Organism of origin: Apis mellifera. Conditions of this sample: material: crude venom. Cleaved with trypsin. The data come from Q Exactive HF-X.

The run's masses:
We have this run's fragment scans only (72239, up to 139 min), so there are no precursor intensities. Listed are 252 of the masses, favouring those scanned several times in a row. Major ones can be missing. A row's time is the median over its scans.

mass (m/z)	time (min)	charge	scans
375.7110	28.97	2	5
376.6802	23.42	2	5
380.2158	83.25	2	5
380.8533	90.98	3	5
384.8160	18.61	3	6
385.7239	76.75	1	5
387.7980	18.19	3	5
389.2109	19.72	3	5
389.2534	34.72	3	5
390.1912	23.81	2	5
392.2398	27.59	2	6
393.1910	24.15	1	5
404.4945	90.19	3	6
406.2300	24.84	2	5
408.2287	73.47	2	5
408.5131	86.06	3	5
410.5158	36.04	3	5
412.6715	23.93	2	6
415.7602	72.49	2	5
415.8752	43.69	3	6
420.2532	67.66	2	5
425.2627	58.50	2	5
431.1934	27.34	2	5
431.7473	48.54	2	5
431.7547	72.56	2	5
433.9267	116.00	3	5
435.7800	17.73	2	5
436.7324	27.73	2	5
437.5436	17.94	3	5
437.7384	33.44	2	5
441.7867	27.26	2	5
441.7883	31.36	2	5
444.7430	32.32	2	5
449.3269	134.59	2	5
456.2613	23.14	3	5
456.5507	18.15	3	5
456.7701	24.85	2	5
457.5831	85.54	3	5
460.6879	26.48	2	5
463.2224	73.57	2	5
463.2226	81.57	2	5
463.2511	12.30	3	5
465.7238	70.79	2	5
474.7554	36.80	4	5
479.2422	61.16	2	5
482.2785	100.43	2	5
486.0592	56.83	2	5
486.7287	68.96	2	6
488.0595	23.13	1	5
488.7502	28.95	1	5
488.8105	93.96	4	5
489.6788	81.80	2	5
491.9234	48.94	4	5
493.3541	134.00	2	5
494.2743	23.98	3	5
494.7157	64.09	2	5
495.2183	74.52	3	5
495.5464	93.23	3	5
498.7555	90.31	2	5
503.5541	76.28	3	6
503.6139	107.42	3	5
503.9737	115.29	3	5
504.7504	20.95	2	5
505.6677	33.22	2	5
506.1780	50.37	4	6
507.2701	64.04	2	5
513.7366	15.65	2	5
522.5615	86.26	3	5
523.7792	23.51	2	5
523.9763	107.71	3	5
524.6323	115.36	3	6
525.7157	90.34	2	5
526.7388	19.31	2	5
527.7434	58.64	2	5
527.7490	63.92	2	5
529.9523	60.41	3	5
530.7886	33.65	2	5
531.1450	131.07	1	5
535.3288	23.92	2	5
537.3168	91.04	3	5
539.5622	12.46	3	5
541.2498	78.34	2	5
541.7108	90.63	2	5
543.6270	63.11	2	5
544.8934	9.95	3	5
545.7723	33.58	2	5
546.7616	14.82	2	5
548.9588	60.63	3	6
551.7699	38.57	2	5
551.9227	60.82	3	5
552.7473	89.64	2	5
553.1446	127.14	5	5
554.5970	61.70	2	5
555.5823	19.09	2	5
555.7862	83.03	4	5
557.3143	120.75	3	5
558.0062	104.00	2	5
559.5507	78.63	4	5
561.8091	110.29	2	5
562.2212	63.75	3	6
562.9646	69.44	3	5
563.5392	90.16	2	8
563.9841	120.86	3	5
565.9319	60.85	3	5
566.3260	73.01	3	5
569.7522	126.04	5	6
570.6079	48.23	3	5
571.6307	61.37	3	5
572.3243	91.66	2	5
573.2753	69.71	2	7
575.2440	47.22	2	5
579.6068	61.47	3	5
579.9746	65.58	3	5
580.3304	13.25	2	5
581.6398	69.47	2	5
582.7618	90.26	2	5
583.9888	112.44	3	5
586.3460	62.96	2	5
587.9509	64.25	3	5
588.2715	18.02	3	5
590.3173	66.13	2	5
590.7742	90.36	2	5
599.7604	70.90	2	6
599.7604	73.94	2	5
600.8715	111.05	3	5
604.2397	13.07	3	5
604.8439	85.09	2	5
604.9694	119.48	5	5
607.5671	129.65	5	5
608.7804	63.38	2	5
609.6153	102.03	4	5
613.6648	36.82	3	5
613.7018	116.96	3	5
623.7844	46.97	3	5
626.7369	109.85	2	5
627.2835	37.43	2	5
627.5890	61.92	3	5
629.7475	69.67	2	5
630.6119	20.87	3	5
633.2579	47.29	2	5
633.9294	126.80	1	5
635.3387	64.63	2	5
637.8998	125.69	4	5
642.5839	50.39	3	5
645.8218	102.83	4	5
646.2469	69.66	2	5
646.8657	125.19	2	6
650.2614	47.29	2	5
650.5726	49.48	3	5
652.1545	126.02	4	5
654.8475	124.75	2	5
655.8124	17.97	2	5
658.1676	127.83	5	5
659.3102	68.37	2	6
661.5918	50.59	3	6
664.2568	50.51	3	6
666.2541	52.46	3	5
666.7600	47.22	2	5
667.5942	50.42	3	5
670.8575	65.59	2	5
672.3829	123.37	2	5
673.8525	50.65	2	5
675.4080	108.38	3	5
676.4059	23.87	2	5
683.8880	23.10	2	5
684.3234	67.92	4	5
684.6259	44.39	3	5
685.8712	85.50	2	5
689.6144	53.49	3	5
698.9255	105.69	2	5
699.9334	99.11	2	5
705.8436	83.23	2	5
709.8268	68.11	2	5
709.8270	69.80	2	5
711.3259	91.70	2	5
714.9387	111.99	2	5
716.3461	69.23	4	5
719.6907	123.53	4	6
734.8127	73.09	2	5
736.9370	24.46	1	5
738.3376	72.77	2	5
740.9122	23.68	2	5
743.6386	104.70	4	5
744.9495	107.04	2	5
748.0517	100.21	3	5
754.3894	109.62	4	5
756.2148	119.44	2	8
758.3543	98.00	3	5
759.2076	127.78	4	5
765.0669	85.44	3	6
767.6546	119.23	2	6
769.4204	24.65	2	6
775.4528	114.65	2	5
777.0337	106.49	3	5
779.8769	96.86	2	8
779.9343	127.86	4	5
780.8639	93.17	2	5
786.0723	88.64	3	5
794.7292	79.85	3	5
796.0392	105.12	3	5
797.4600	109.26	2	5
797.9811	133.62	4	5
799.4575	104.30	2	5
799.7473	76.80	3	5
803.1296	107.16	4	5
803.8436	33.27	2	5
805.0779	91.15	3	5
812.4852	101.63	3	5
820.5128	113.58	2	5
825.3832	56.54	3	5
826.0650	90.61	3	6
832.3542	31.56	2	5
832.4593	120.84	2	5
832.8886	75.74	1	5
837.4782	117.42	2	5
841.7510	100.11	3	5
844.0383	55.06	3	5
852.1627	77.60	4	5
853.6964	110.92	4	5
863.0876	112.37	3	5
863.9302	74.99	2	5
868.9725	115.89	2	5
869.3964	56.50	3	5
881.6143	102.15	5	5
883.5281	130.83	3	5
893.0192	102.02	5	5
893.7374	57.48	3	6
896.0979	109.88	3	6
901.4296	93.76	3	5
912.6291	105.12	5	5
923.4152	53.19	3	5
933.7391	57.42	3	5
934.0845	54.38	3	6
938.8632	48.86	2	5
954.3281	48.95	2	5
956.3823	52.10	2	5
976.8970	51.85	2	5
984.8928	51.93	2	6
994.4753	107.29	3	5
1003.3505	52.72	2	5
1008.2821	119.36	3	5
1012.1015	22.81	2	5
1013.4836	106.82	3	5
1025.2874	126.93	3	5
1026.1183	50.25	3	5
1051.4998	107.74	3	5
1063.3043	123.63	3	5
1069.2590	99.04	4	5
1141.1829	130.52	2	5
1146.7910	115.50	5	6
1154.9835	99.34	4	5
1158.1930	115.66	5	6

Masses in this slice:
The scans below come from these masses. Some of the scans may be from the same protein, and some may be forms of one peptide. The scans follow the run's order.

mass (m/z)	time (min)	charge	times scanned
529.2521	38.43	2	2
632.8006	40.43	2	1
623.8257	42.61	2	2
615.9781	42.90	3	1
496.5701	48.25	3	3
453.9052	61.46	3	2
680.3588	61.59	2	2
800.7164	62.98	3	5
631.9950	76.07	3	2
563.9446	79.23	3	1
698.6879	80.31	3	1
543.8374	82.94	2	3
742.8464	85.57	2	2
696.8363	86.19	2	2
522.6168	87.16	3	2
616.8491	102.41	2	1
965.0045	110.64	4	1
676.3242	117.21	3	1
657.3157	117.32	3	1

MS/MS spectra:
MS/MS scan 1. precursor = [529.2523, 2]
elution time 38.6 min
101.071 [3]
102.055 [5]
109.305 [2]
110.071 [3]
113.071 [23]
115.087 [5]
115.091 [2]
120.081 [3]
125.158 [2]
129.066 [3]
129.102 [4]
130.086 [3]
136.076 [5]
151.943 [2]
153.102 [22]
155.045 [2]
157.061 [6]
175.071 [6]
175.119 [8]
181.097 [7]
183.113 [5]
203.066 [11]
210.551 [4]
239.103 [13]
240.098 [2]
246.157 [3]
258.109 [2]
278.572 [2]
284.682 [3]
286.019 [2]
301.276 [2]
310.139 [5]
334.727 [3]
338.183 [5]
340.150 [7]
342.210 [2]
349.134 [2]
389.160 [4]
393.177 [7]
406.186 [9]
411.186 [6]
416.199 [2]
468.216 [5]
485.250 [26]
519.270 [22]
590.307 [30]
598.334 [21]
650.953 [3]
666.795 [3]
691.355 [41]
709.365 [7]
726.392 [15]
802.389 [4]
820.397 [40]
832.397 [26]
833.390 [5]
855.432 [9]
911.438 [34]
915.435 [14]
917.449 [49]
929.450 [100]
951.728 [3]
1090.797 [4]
Peaks accounted for: 175.119: y1+ +R | 338.183: y2+ +Y | 485.250: y3+ +F | 598.334: y4+ +I | 726.392: y5+ +Q | 855.432: y6+ +E | 203.066: b2+ +SD | 709.365: y5-NH3+ | 175.071: a2+ | 101.071: imm Q | 102.055: imm E | 120.081: imm F | 136.076: imm Y
What it could be:
#1 SDEQIFYR (99%)

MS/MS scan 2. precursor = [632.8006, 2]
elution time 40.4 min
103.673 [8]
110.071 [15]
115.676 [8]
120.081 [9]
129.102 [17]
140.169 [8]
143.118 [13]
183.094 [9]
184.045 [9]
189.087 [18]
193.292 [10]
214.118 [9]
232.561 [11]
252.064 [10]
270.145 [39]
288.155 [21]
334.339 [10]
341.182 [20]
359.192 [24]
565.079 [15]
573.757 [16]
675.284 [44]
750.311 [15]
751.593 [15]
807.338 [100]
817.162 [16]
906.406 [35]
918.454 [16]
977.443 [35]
Peaks accounted for: 750.311: y7+ | 807.338: y8+ +G | 906.406: y9+ +V | 977.443: y10+ +A | 189.087: b2+ +TS | 288.155: b3+ +V | 359.192: b4+ +A | 675.284: y6-H2O+ | 573.757: y12-NH3++ | 270.145: b3-H2O+ | 341.182: b4-H2O+ | 214.118: int. VGG
What it could be:
#1 TSVAVGGW(diox)GEGGR (35%)
#2 anything else (65%)

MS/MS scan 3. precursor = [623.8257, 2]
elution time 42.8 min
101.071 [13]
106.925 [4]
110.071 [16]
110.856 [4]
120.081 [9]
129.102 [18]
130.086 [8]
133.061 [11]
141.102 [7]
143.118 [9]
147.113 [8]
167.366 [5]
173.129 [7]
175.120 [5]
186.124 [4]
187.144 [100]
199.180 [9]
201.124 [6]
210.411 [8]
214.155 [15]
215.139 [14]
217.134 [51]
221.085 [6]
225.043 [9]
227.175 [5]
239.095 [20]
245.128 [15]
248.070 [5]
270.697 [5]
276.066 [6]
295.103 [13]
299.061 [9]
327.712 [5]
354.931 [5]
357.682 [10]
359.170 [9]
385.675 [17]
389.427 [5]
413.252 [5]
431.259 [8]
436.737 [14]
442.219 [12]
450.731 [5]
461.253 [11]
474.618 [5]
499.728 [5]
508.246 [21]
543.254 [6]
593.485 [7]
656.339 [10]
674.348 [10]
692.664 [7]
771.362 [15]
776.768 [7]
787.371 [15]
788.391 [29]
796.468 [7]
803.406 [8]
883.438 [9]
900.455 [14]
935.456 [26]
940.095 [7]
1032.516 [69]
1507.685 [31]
Peaks accounted for: 133.061: y1+ +N | 431.259: y3+ +K(cam)L | 674.348: y5+ +EN | 788.391: y6+ +N | 935.456: y7+ +F | 1032.516: y8+ +P | 215.139: b2+ +TI | 413.252: y3-H2O+ | 656.339: y5-H2O+ | 771.362: y6-NH3+ | 508.246: y8-NH3++ | 187.144: a2+ | 359.170: int. PFN | 543.254: int. NENK(cam) | 787.371: int. PFNENK(cam) | 120.081: imm F
What it could be:
#1 TIPFNENK(cam)LN (70%)
#2 anything else (30%)

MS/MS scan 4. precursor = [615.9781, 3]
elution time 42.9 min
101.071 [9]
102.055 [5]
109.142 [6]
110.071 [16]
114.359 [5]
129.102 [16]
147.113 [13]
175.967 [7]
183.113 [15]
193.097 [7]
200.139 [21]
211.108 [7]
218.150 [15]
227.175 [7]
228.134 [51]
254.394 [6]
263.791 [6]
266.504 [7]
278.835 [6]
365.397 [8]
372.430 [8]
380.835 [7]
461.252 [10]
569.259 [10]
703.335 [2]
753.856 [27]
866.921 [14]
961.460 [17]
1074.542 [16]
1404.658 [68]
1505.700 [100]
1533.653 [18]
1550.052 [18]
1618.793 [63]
Peaks accounted for: 147.113: y1+ +K | 218.150: y2+ +A | 961.460: y8+ | 1074.542: y9+ +L | 1404.658: y12+ +SNE | 1505.700: y13+ +T | 1618.793: y14+ +I | 866.921: y15++ +N | 228.134: b2+ +LN | 129.102: y1-H2O+ | 211.108: b2-NH3+ | 200.139: a2+ | 102.055: imm E
What it could be:
#1 LNITSNELEEERAEAK (99%)

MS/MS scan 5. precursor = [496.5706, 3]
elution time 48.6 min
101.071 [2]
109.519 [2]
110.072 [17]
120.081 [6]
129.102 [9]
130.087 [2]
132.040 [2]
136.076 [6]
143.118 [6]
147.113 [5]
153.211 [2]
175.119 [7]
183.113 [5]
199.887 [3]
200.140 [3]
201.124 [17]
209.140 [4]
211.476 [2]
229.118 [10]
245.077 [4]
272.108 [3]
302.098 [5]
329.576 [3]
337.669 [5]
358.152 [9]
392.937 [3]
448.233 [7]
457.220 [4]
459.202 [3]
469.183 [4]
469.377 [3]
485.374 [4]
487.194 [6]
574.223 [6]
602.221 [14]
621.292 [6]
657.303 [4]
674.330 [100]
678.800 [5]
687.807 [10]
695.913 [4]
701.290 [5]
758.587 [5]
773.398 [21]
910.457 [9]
Peaks accounted for: 175.119: y1+ +R | 448.233: y3+ +IC(cam) | 674.330: y5+ +PE | 337.669: y5++ | 773.398: y6+ +V | 910.457: y7+ +H | 687.807: y11++ | 229.118: b2+ +LD | 358.152: b6++ | 657.303: b11++ | 621.292: y10-H2O++ | 678.800: y11-H2O++ | 201.124: a2+ | 245.077: int. DE | 302.098: int. DEG | 457.220: int. GYHV | 487.194: int. EGYH | 110.072: imm H | 136.076: imm Y
What it could be:
#1 LDEGYHVPEIC(cam)R (95%)

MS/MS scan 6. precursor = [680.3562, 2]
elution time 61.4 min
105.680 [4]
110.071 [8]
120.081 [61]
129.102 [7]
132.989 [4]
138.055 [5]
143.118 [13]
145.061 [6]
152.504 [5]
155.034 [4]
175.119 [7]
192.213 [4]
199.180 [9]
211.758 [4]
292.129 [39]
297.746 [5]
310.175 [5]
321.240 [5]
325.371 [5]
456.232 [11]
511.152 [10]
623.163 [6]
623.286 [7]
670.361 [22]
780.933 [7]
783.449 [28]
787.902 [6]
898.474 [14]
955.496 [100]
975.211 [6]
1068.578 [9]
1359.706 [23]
Peaks accounted for: 175.119: y1+ +R | 456.232: y4+ +GSH | 670.361: y6+ +TI | 783.449: y7+ +L | 898.474: y8+ +D | 955.496: y9+ +G | 1068.578: y10+ +I | 145.061: b2+ +SG | 292.129: b3+ +F | 1359.706: parent+ | 110.071: imm H | 120.081: imm F
What it could be:
#1 SGFIGDLTIGSHR (99%)

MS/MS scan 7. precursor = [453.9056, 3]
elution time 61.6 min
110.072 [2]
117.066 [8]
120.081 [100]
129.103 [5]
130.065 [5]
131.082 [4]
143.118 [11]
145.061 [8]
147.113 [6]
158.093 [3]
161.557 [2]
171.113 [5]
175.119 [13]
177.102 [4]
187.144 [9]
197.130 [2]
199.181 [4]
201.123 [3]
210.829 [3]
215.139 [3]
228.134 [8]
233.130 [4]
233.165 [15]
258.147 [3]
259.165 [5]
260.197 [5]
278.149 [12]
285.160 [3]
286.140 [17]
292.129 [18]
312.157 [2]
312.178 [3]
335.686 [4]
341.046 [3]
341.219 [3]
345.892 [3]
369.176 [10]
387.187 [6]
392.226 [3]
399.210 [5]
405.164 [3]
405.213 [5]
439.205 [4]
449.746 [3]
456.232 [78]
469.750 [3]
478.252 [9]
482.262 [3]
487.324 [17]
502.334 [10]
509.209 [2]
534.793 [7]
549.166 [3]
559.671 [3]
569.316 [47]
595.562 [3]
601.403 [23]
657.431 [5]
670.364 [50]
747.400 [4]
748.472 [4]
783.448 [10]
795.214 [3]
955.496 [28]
The same neutral mass as scan 6, in a different charge state and at about the same time. Shared peaks include scan 6's b2+, b3+, y1+, y4+, y6+, y7+ and y9+.
Peaks accounted for: 175.119: y1+ +R | 312.178: y2+ +H | 399.210: y3+ +S | 456.232: y4+ +G | 569.316: y5+ +I | 285.160: y5++ | 670.364: y6+ +T | 335.686: y6++ | 783.448: y7+ +L | 392.226: y7++ | 449.746: y8++ +D | 955.496: y9+ +G | 478.252: y9++ | 534.793: y10++ +I | 145.061: b2+ +SG | 292.129: b3+ +F | 405.213: b4+ +I | 158.093: y1-NH3+ | 439.205: y4-NH3+ | 117.066: a2+ | 143.118: int. IG-CO | 171.113: int. IG | 187.144: int. LT-CO | 197.130: int. LT-H2O | 215.139: int. LT | 258.147: int. IGS | 286.140: int. IGD | 387.187: int. GDLT | 110.072: imm H | 120.081: imm F
What it could be:
#1 SGFIGDLTIGSHR (99%)

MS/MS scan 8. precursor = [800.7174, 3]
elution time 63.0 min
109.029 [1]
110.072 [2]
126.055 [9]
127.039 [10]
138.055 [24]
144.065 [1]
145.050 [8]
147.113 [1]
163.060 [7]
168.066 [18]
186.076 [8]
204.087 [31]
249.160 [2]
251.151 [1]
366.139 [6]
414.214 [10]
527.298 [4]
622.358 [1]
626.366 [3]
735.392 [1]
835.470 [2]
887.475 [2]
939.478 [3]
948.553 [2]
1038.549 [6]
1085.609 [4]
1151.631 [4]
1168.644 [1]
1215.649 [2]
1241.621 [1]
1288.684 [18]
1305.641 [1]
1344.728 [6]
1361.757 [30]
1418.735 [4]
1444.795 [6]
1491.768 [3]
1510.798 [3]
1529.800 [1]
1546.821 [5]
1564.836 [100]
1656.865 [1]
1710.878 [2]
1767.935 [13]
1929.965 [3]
Peaks accounted for: 147.113: y1+ +K | 622.358: y5+ | 835.470: y7+ +VN | 948.553: y8+ +I | 1085.609: y9+ +H | 414.214: b3+ +YLH | 527.298: b4+ +I | 626.366: b5+ +V | 887.475: b7+ +NF | 1215.649: b10+ +TNI | 249.160: a2+ | 138.055: HexNAc fragment oxonium | 144.065: HexNAc fragment oxonium | 168.066: HexNAc-2H2O oxonium | 186.076: HexNAc-H2O oxonium | 204.087: HexNAc oxonium | 366.139: HexHexNAc oxonium | 1361.757: Y0+ | 1564.836: Y1+ | 1710.878: Y1+Fuc+ | 1767.935: Y2+ | 1929.965: Y3+ | 251.151: int. LH | 110.072: imm H
What it could be:
#1 YLHIVN(HexNAc2Hex3Fuc1)FTNIK (90%)

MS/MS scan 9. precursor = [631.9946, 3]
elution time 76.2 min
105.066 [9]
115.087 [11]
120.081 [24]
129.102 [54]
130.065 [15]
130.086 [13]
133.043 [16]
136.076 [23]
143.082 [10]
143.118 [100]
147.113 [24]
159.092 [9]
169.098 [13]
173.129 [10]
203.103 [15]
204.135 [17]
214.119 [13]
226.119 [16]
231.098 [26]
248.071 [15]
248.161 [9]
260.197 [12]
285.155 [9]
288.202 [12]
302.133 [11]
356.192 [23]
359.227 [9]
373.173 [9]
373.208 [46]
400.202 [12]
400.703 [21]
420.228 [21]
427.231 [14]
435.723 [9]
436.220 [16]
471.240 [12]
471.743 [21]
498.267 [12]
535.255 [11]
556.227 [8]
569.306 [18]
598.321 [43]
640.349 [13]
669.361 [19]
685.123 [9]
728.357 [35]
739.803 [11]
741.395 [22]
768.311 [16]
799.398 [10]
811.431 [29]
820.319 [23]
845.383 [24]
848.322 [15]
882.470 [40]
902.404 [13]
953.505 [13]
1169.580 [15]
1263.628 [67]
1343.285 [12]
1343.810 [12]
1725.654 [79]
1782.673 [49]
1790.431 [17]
Peaks accounted for: 147.113: y1+ +K | 373.208: y3+ +PE | 598.321: y5+ +PQ | 669.361: y6+ +A | 811.431: y8+ +AA | 882.470: y9+ +A | 953.505: y10+ +A | 231.098: b2+ +TE | 302.133: b3+ +A | 373.173: b4+ +A | 728.357: b9+ | 799.398: b10+ +A | 129.102: y1-H2O+ | 130.086: y1-NH3+ | 203.103: a2+ | 214.119: int. AAA | 285.155: int. AAAA
What it could be:
#1 TEAAAAAAAAAAAAAAAPQPEK (99%)

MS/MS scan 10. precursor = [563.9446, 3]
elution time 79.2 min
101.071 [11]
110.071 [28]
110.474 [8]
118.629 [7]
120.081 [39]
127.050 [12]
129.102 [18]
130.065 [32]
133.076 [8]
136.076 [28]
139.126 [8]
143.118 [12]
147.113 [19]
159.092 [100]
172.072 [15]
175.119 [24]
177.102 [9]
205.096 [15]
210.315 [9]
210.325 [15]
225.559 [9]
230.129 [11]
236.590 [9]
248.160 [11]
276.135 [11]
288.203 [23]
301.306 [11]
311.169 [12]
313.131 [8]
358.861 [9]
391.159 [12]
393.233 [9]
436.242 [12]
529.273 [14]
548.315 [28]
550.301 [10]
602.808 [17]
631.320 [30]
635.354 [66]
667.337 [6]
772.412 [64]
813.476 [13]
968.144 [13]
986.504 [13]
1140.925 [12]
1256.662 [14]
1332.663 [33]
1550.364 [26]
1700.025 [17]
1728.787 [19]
Peaks accounted for: 175.119: y1+ +R | 548.315: y4+ +PLY | 635.354: y5+ +S | 772.412: y6+ +H | 436.242: y7++ +V | 986.504: y8+ +D | 529.273: y9++ +A | 602.808: y10++ +F | 631.320: y11++ +G | 1332.663: y12+ +A | 172.072: b2+ +GN | 177.102: int. GF-CO | 205.096: int. GF | 276.135: int. AGF | 391.159: int. GFAD | 110.071: imm H | 120.081: imm F | 136.076: imm Y | 159.092: imm W
What it could be:
#1 GNWAGFADVHSPLYR (99%)

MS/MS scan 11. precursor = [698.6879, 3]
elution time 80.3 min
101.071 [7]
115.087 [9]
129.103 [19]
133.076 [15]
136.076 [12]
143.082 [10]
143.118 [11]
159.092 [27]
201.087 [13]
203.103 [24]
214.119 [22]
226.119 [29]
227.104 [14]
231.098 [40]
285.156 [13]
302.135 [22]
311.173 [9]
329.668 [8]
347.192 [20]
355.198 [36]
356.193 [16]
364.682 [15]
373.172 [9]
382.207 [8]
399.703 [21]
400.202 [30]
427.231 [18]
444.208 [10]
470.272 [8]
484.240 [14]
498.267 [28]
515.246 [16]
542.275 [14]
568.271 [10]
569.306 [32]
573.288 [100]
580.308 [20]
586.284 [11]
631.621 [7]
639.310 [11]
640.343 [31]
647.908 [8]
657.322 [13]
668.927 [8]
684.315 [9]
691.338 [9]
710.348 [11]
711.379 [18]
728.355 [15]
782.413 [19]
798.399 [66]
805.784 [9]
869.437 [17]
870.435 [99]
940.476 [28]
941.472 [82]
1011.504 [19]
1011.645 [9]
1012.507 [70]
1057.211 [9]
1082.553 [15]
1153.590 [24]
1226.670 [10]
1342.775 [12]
Compared with scan 9, the neutral mass is about 200.08 Da heavier. Shared peaks include that scan's b2+, b3+, b4+ and b9+. Shifted by that mass: that scan's y1+ to 347.192 (y3+ here), y3+ to 573.288 (y5+ here), y5+ to 798.399 (y7+ here), y6+ to 869.437 (y8+ here), y8+ to 1011.504 (y10+ here).
Peaks accounted for: 347.192: y3+ +KEA | 573.288: y5+ +PE | 798.399: y7+ +PQ | 399.703: y7++ | 869.437: y8+ +A | 940.476: y9+ +A | 1011.504: y10+ +A | 1082.553: y11+ +A | 1153.590: y12+ +A | 231.098: b2+ +TE | 302.135: b3+ +A | 373.172: b4+ +A | 444.208: b5+ +A | 515.246: b6+ +A | 586.284: b7+ +A | 657.322: b8+ +A | 728.355: b9+ +A | 870.435: b11+ +AA | 941.472: b12+ +A | 1012.507: b13+ +A | 201.087: y2-H2O+ | 684.315: y6-NH3+ | 568.271: b7-H2O+ | 639.310: b8-H2O+ | 710.348: b9-H2O+ | 203.103: a2+ | 115.087: int. AA-CO | 143.082: int. AA | 214.119: int. AAA | 226.119: int. PQ | 227.104: int. PE | 285.156: int. AAAA | 311.173: int. AAAP | 355.198: int. PEK | 484.240: int. PEKE | 580.308: int. PQPEK | 101.071: imm Q
What it could be:
#1 TEAAAAAAAAAAAAAAAPQPEKEA (99%)

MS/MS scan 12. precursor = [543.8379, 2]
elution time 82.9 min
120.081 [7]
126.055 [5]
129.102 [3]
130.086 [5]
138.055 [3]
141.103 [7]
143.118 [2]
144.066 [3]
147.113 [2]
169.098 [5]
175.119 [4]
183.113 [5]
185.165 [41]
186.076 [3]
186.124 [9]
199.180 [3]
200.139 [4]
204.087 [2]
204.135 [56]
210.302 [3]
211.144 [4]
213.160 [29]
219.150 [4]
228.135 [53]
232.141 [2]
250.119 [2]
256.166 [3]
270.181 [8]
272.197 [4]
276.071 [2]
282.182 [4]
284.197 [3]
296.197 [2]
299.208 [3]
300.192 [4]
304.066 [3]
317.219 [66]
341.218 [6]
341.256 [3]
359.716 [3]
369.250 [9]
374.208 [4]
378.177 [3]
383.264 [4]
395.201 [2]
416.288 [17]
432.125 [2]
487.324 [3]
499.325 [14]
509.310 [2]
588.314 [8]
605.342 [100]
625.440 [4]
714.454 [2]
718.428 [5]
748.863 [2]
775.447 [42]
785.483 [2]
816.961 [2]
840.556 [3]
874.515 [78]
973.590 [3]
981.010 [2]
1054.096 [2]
Peaks accounted for: 175.119: y1+ +R | 232.141: y2+ +G | 395.201: y3+ +Y | 605.342: y5+ +PL | 718.428: y6+ +I | 359.716: y6++ | 775.447: y7+ +G | 874.515: y8+ +V | 973.590: y9+ +V | 213.160: b2+ +LV | 369.250: b4+ +VG | 378.177: y3-NH3+ | 588.314: y5-NH3+ | 185.165: a2+ | 341.256: a4+ | 211.144: int. IP | 256.166: int. VVG | 270.181: int. VGI | 374.208: int. PLY
What it could be:
#1 LVVGIPLYGR (99%)

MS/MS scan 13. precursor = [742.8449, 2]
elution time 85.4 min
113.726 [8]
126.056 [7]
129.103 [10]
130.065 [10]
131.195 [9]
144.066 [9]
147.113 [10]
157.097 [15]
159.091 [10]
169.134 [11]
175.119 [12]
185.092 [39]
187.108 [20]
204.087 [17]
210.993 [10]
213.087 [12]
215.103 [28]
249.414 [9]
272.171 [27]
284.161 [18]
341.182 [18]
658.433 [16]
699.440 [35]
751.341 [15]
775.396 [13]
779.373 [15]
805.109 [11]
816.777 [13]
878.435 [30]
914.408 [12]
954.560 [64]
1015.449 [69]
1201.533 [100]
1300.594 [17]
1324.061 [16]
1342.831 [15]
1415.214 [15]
Peaks accounted for: 175.119: y1+ +R | 751.341: y5+ | 914.408: y6+ +Y | 1015.449: y7+ +T | 1201.533: y8+ +W | 1300.594: y9+ +V | 185.092: b2+ +SP | 284.161: b3+ +V | 157.097: a2+ | 159.091: imm W
What it could be:
#1 SPVWTYYYSYR (99%)

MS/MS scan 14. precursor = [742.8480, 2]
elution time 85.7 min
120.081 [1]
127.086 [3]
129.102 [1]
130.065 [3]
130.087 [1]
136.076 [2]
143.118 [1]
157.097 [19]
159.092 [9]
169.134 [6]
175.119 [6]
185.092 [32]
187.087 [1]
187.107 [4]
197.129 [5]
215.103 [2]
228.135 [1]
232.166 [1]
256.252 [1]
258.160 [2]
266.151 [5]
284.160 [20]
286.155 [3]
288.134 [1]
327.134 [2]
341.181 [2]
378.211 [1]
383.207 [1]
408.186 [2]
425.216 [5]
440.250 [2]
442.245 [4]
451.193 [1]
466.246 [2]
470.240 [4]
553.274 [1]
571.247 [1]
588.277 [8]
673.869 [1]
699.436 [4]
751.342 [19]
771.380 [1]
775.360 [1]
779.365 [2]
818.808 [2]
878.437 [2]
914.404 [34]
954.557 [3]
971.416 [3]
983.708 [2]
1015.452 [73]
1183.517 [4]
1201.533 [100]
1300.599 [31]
The same precursor as scan 13 and at about the same time. Recurring here: scan 13's b2+, b3+, y1+, y5+, y6+, y7+, y8+ and y9+.
Peaks accounted for: 175.119: y1+ +R | 425.216: y3+ +SY | 588.277: y4+ +Y | 751.342: y5+ +Y | 914.404: y6+ +Y | 1015.452: y7+ +T | 1201.533: y8+ +W | 1300.599: y9+ +V | 185.092: b2+ +SP | 284.160: b3+ +V | 470.240: b4+ +W | 408.186: y3-NH3+ | 571.247: y4-NH3+ | 1183.517: y8-H2O+ | 266.151: b3-H2O+ | 553.274: b5-H2O+ | 157.097: a2+ | 442.245: a4+ | 169.134: int. PV-CO | 197.129: int. PV | 258.160: int. VW-CO | 286.155: int. VW | 288.134: int. WT | 327.134: int. YY | 383.207: int. PVW | 136.076: imm Y | 159.092: imm W
What it could be:
#1 SPVWTYYYSYR (99%)

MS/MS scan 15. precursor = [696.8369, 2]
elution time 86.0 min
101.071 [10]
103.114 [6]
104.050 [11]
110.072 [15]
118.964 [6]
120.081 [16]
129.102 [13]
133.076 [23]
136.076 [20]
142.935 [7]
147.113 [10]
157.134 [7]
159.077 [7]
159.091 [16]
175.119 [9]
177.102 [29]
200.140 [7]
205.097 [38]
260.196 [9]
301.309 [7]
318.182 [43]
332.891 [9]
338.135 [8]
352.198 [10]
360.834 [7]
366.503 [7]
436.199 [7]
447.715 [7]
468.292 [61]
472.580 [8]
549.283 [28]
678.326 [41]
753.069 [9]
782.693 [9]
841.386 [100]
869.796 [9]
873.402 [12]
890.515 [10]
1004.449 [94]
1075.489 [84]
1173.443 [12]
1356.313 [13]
Peaks accounted for: 175.119: y1+ +R | 436.199: y3+ +C(cam)T | 549.283: y4+ +I | 678.326: y5+ +E | 841.386: y6+ +Y | 1004.449: y7+ +Y | 1075.489: y8+ +A | 205.097: b2+ +GF | 318.182: b3+ +L | 177.102: a2+ | 120.081: imm F | 136.076: imm Y
What it could be:
#1 GFLAYYEIC(cam)TR (99%)

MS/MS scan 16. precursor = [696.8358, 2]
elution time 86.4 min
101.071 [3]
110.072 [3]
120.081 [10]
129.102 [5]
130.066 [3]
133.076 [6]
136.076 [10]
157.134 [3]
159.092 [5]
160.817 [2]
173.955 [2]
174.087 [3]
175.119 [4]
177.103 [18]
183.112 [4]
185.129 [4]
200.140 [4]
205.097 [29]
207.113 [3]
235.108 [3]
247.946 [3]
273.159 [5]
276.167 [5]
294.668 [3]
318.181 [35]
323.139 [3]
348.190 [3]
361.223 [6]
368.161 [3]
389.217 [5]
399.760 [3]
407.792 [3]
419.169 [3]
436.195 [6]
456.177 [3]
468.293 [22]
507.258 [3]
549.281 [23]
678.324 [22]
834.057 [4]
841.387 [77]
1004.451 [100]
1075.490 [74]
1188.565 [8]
Same precursor as scan 15 and at about the same time. The peaks in common include that scan's b3+, y1+, y3+, y4+, y5+, y6+, y7+ and y8+.
Peaks accounted for: 175.119: y1+ +R | 276.167: y2+ +T | 436.195: y3+ +C(cam) | 549.281: y4+ +I | 678.324: y5+ +E | 841.387: y6+ +Y | 1004.451: y7+ +Y | 1075.490: y8+ +A | 1188.565: y9+ +L | 205.097: b2+ +GF | 318.181: b3+ +L | 389.217: b4+ +A | 419.169: y3-NH3+ | 177.103: a2+ | 361.223: a4+ | 157.134: int. LA-CO | 185.129: int. LA | 207.113: int. AY-CO | 235.108: int. AY | 348.190: int. LAY | 456.177: int. YYE | 120.081: imm F | 136.076: imm Y
What it could be:
#1 GFLAYYEIC(cam)TR (99%)

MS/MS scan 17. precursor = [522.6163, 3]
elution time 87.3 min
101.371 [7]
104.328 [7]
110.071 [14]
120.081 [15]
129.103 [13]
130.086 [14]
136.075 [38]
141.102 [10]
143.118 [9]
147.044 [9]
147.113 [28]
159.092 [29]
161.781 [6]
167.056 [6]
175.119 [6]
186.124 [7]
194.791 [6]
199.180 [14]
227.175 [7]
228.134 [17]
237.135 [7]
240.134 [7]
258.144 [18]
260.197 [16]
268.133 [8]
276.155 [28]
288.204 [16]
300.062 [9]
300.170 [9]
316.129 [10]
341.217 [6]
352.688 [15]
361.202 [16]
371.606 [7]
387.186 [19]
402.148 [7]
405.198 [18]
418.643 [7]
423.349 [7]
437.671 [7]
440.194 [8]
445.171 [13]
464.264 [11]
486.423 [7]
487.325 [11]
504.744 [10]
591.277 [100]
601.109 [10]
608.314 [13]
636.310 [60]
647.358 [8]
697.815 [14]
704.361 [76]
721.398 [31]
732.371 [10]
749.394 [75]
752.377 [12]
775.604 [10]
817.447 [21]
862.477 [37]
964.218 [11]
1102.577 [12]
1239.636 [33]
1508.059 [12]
Peaks accounted for: 147.113: y1+ +K | 276.155: y2+ +E | 405.198: y3+ +E | 591.277: y4+ +W | 704.361: y5+ +L | 352.688: y5++ | 817.447: y6+ +L | 1102.577: y9+ +DGL | 1239.636: y10+ +H | 228.134: b2+ +LN | 464.264: b4+ +VH | 636.310: b6+ +DG | 749.394: b7+ +L | 862.477: b8+ +L | 129.103: y1-H2O+ | 130.086: y1-NH3+ | 258.144: y2-H2O+ | 387.186: y3-H2O+ | 732.371: b7-NH3+ | 608.314: a6+ | 721.398: a7+ | 199.180: int. LL-CO | 227.175: int. LL | 237.135: int. VH | 300.170: int. LW | 316.129: int. WE | 445.171: int. WEE | 110.071: imm H | 159.092: imm W
What it could be:
#1 LNVHDGLLLWEEK (99%)

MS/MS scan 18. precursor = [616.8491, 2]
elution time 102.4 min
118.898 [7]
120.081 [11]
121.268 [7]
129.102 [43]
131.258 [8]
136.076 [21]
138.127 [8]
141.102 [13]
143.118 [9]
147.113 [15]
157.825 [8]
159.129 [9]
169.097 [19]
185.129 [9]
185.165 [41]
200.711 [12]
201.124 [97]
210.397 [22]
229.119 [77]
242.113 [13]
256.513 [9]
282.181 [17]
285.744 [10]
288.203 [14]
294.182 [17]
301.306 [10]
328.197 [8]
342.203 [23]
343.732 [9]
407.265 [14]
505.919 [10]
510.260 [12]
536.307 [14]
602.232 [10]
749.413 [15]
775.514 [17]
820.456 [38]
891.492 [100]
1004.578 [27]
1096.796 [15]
Peaks accounted for: 147.113: y1+ +K | 294.182: y2+ +F | 407.265: y3+ +I | 536.307: y4+ +E | 749.413: y6+ +NV | 820.456: y7+ +A | 891.492: y8+ +A | 1004.578: y9+ +L | 229.119: b2+ +DL | 342.203: b3+ +L | 129.102: y1-H2O+ | 201.124: a2+ | 185.129: int. LA | 120.081: imm F
What it could be:
#1 DLLAANVEIFK (99%)

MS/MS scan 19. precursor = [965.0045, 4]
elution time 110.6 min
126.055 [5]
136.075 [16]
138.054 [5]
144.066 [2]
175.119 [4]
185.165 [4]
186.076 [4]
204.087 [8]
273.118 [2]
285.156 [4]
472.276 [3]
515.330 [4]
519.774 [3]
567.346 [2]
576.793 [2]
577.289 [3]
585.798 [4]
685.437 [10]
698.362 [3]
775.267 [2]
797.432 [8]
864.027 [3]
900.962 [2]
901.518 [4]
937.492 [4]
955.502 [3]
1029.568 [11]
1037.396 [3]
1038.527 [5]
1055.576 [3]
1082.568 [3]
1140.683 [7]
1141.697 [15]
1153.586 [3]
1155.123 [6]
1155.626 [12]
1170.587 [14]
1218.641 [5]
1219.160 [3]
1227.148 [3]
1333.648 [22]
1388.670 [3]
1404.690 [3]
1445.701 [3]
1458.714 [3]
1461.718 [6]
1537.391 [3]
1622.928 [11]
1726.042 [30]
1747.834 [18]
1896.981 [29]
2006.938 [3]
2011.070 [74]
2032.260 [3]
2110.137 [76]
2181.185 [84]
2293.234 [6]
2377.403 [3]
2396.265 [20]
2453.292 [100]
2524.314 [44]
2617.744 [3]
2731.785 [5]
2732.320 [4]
Peaks accounted for: 175.119: y1+ +R | 515.330: y4+ +INI | 685.437: y6+ +GI | 901.518: y8+ +SE | 1029.568: y10+ +GA | 1622.928: y15+ | 2011.070: y18+ +IC(cam)D | 2110.137: y19+ +V | 1055.576: y19++ | 2181.185: y20+ +A | 1155.123: y21++ +Q | 2396.265: y22+ +S | 2453.292: y23+ +G | 1227.148: y23++ | 2524.314: y24+ +A | 285.156: b3+ +NGI | 698.362: b6+ +LHY | 797.432: b7+ +V | 955.502: b9+ +SA | 1170.587: b11+ +TN | 585.798: b11++ | 1333.648: b12+ +Y | 1404.690: b13+ +A | 1461.718: b14+ +G | 1747.834: b17+ +SQA | 1082.568: y20-NH3++ | 1218.641: y23-NH3++ | 937.492: b9-H2O+ | 1038.527: b10-H2O+ | 519.774: b10-H2O++ | 576.793: b11-H2O++ | 577.289: b11-NH3++ | 273.118: int. GSQ | 136.075: imm Y | 1155.626: y21++ isotope
What it could be:
#1 NGILHYVSATNYAGSQAVIC(cam)DRPNILGASEGIINIR (99%)

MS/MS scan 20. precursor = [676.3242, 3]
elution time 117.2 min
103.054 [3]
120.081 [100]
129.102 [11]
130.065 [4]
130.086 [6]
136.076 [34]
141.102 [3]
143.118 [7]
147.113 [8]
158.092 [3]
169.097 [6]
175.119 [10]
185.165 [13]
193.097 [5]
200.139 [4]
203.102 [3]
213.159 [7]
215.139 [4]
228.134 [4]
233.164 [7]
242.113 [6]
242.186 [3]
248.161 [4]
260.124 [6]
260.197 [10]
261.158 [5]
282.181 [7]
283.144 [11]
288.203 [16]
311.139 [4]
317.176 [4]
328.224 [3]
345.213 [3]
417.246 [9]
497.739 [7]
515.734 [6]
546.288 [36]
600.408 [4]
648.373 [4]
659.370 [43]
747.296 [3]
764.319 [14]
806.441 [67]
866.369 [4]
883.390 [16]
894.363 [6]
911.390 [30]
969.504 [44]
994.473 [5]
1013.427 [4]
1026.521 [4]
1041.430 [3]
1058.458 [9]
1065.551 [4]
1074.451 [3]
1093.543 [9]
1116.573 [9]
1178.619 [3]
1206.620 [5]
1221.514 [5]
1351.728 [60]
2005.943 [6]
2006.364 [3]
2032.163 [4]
Peaks accounted for: 175.119: y1+ +R | 288.203: y2+ +I | 417.246: y3+ +E | 546.288: y4+ +E | 659.370: y5+ +I | 806.441: y6+ +F | 969.504: y7+ +Y | 1116.573: y8+ +F | 764.319: b6+ | 911.390: b7+ +F | 1058.458: b8+ +F | 1221.514: b9+ +Y | 158.092: y1-NH3+ | 747.296: b6-NH3+ | 894.363: b7-NH3+ | 1041.430: b8-NH3+ | 883.390: a7+ | 233.164: int. FI-CO | 261.158: int. FI | 283.144: int. FY-CO | 311.139: int. FY | 120.081: imm F | 136.076: imm Y
What it could be:
#1 FSDK(cam)DNFFYFIEEIR (20%)
#2 (cam)-FSDKDNFFYFIEEIR (20%)
#3 FSDKD(cam)NFFYFIEEIR (15%)
#4 FSD(cam)KDNFFYFIEEIR (15%)
#5 anything else (30%)
These differ only in where the modification sits.

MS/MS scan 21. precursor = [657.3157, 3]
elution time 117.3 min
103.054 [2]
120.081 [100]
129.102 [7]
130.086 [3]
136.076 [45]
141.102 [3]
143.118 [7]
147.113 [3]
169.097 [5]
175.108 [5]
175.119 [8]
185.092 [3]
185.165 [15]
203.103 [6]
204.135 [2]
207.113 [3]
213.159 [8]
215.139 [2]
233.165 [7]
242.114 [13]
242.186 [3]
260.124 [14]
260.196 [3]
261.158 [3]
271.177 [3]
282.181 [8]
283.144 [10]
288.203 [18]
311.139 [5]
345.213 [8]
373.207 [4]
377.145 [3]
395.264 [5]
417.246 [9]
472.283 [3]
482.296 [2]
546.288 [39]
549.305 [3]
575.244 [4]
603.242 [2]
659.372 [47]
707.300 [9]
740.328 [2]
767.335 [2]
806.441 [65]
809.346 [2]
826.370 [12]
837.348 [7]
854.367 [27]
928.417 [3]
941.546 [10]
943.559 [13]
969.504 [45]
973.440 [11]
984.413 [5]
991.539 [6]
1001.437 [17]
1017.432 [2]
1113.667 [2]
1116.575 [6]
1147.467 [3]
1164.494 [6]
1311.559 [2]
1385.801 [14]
Peaks accounted for: 175.119: y1+ +R | 288.203: y2+ +I | 417.246: y3+ +E | 546.288: y4+ +E | 659.372: y5+ +I | 806.441: y6+ +F | 969.504: y7+ +Y | 1116.575: y8+ +F | 707.300: b6+ | 854.367: b7+ +F | 1001.437: b8+ +F | 1164.494: b9+ +Y | 1311.559: b10+ +F | 271.177: y2-NH3+ | 575.244: b5-H2O+ | 837.348: b7-NH3+ | 984.413: b8-NH3+ | 1147.467: b9-NH3+ | 207.113: a2+ | 826.370: a7+ | 973.440: a8+ | 233.165: int. FI-CO | 261.158: int. FI | 283.144: int. FY-CO | 311.139: int. FY | 377.145: int. DNF | 120.081: imm F | 136.076: imm Y
What it could be:
#1 FSDKDNFFYFIEEIR (99%)

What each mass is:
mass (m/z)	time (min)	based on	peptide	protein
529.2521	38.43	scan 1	SDEQIFYR	Uncharacterized protein LOC100577527 (A0A7M7GE53)
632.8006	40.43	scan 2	TSVAVGGW(diox)GEGGR (only a guess)	chitinase (A0A7M7MKK8), if the peptide is right
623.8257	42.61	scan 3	TIPFNENK(cam)LN (uncertain)	Venom carboxylesterase-6 (B2D0J5), if the peptide is right
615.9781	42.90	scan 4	LNITSNELEEERAEAK	Malate dehydrogenase (A0A7D5H8A8)
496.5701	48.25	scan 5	LDEGYHVPEIC(cam)R	chitinase (A0A7M7MKK8)
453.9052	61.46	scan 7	SGFIGDLTIGSHR	Uncharacterized protein LOC100577527 (A0A7M7GE53)
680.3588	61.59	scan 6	SGFIGDLTIGSHR	Uncharacterized protein LOC100577527 (A0A7M7GE53)
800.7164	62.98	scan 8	YLHIVN(HexNAc2Hex3Fuc1)FTNIK	Venom carboxylesterase-6 (B2D0J5)
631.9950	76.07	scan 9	TEAAAAAAAAAAAAAAAPQPEK	Neurofilament heavy polypeptide (A0A7M7FZR7)
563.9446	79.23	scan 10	GNWAGFADVHSPLYR	chitinase (A0A7M7MKK8)
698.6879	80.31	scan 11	TEAAAAAAAAAAAAAAAPQPEKEA	Neurofilament heavy polypeptide (A0A7M7FZR7)
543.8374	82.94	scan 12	LVVGIPLYGR	chitinase (A0A7M7MKK8)
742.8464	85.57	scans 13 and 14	SPVWTYYYSYR	Venom carboxylesterase-6 (B2D0J5)
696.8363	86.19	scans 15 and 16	GFLAYYEIC(cam)TR	chitinase (A0A7M7MKK8)
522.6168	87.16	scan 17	LNVHDGLLLWEEK	chitinase (A0A7M7MKK8)
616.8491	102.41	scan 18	DLLAANVEIFK	Malate dehydrogenase (A0A7D5H8A8)
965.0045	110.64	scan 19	NGILHYVSATNYAGSQAVIC(cam)DRPNILGASEGIINIR	Uncharacterized protein LOC100577527 (A0A7M7GE53)
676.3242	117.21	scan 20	FSDK(cam)DNFFYFIEEIR (only a guess)	chitinase (A0A7M7MKK8), if the peptide is right
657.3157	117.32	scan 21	FSDKDNFFYFIEEIR	chitinase (A0A7M7MKK8)

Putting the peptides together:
- Scans 1, 6, 7 and 19: 3 peptides of Uncharacterized protein LOC100577527 (100577527, A0A7M7GE53). These scans cover residues 52-72 and 94-129 of its 145 residues.
- Scans 4 and 18: 2 peptides of Malate dehydrogenase (A0A7D5H8A8). These scans cover residues 100-110 and 312-327 of its 333 residues.
- Scans 5, 10, 12, 15, 16, 17 and 21: 6 peptides of chitinase (LOC408874, A0A7M7MKK8). These scans cover residues 4114-4128, 4151-4162, 4176-4190, 4201-4213, 4220-4229 and 4263-4273 of its 4483 residues. Scans 2 and 20 may belong here too.
- Scans 8, 13 and 14: 2 peptides of Venom carboxylesterase-6 (B2D0J5). These scans cover residues 433-443 and 523-533 of its 557 residues. Scan 3 may belong here too.
- Scans 9 and 11: 2 peptides of Neurofilament heavy polypeptide (LOC725960, A0A7M7FZR7). These scans cover residues 346-369 of its 491 residues.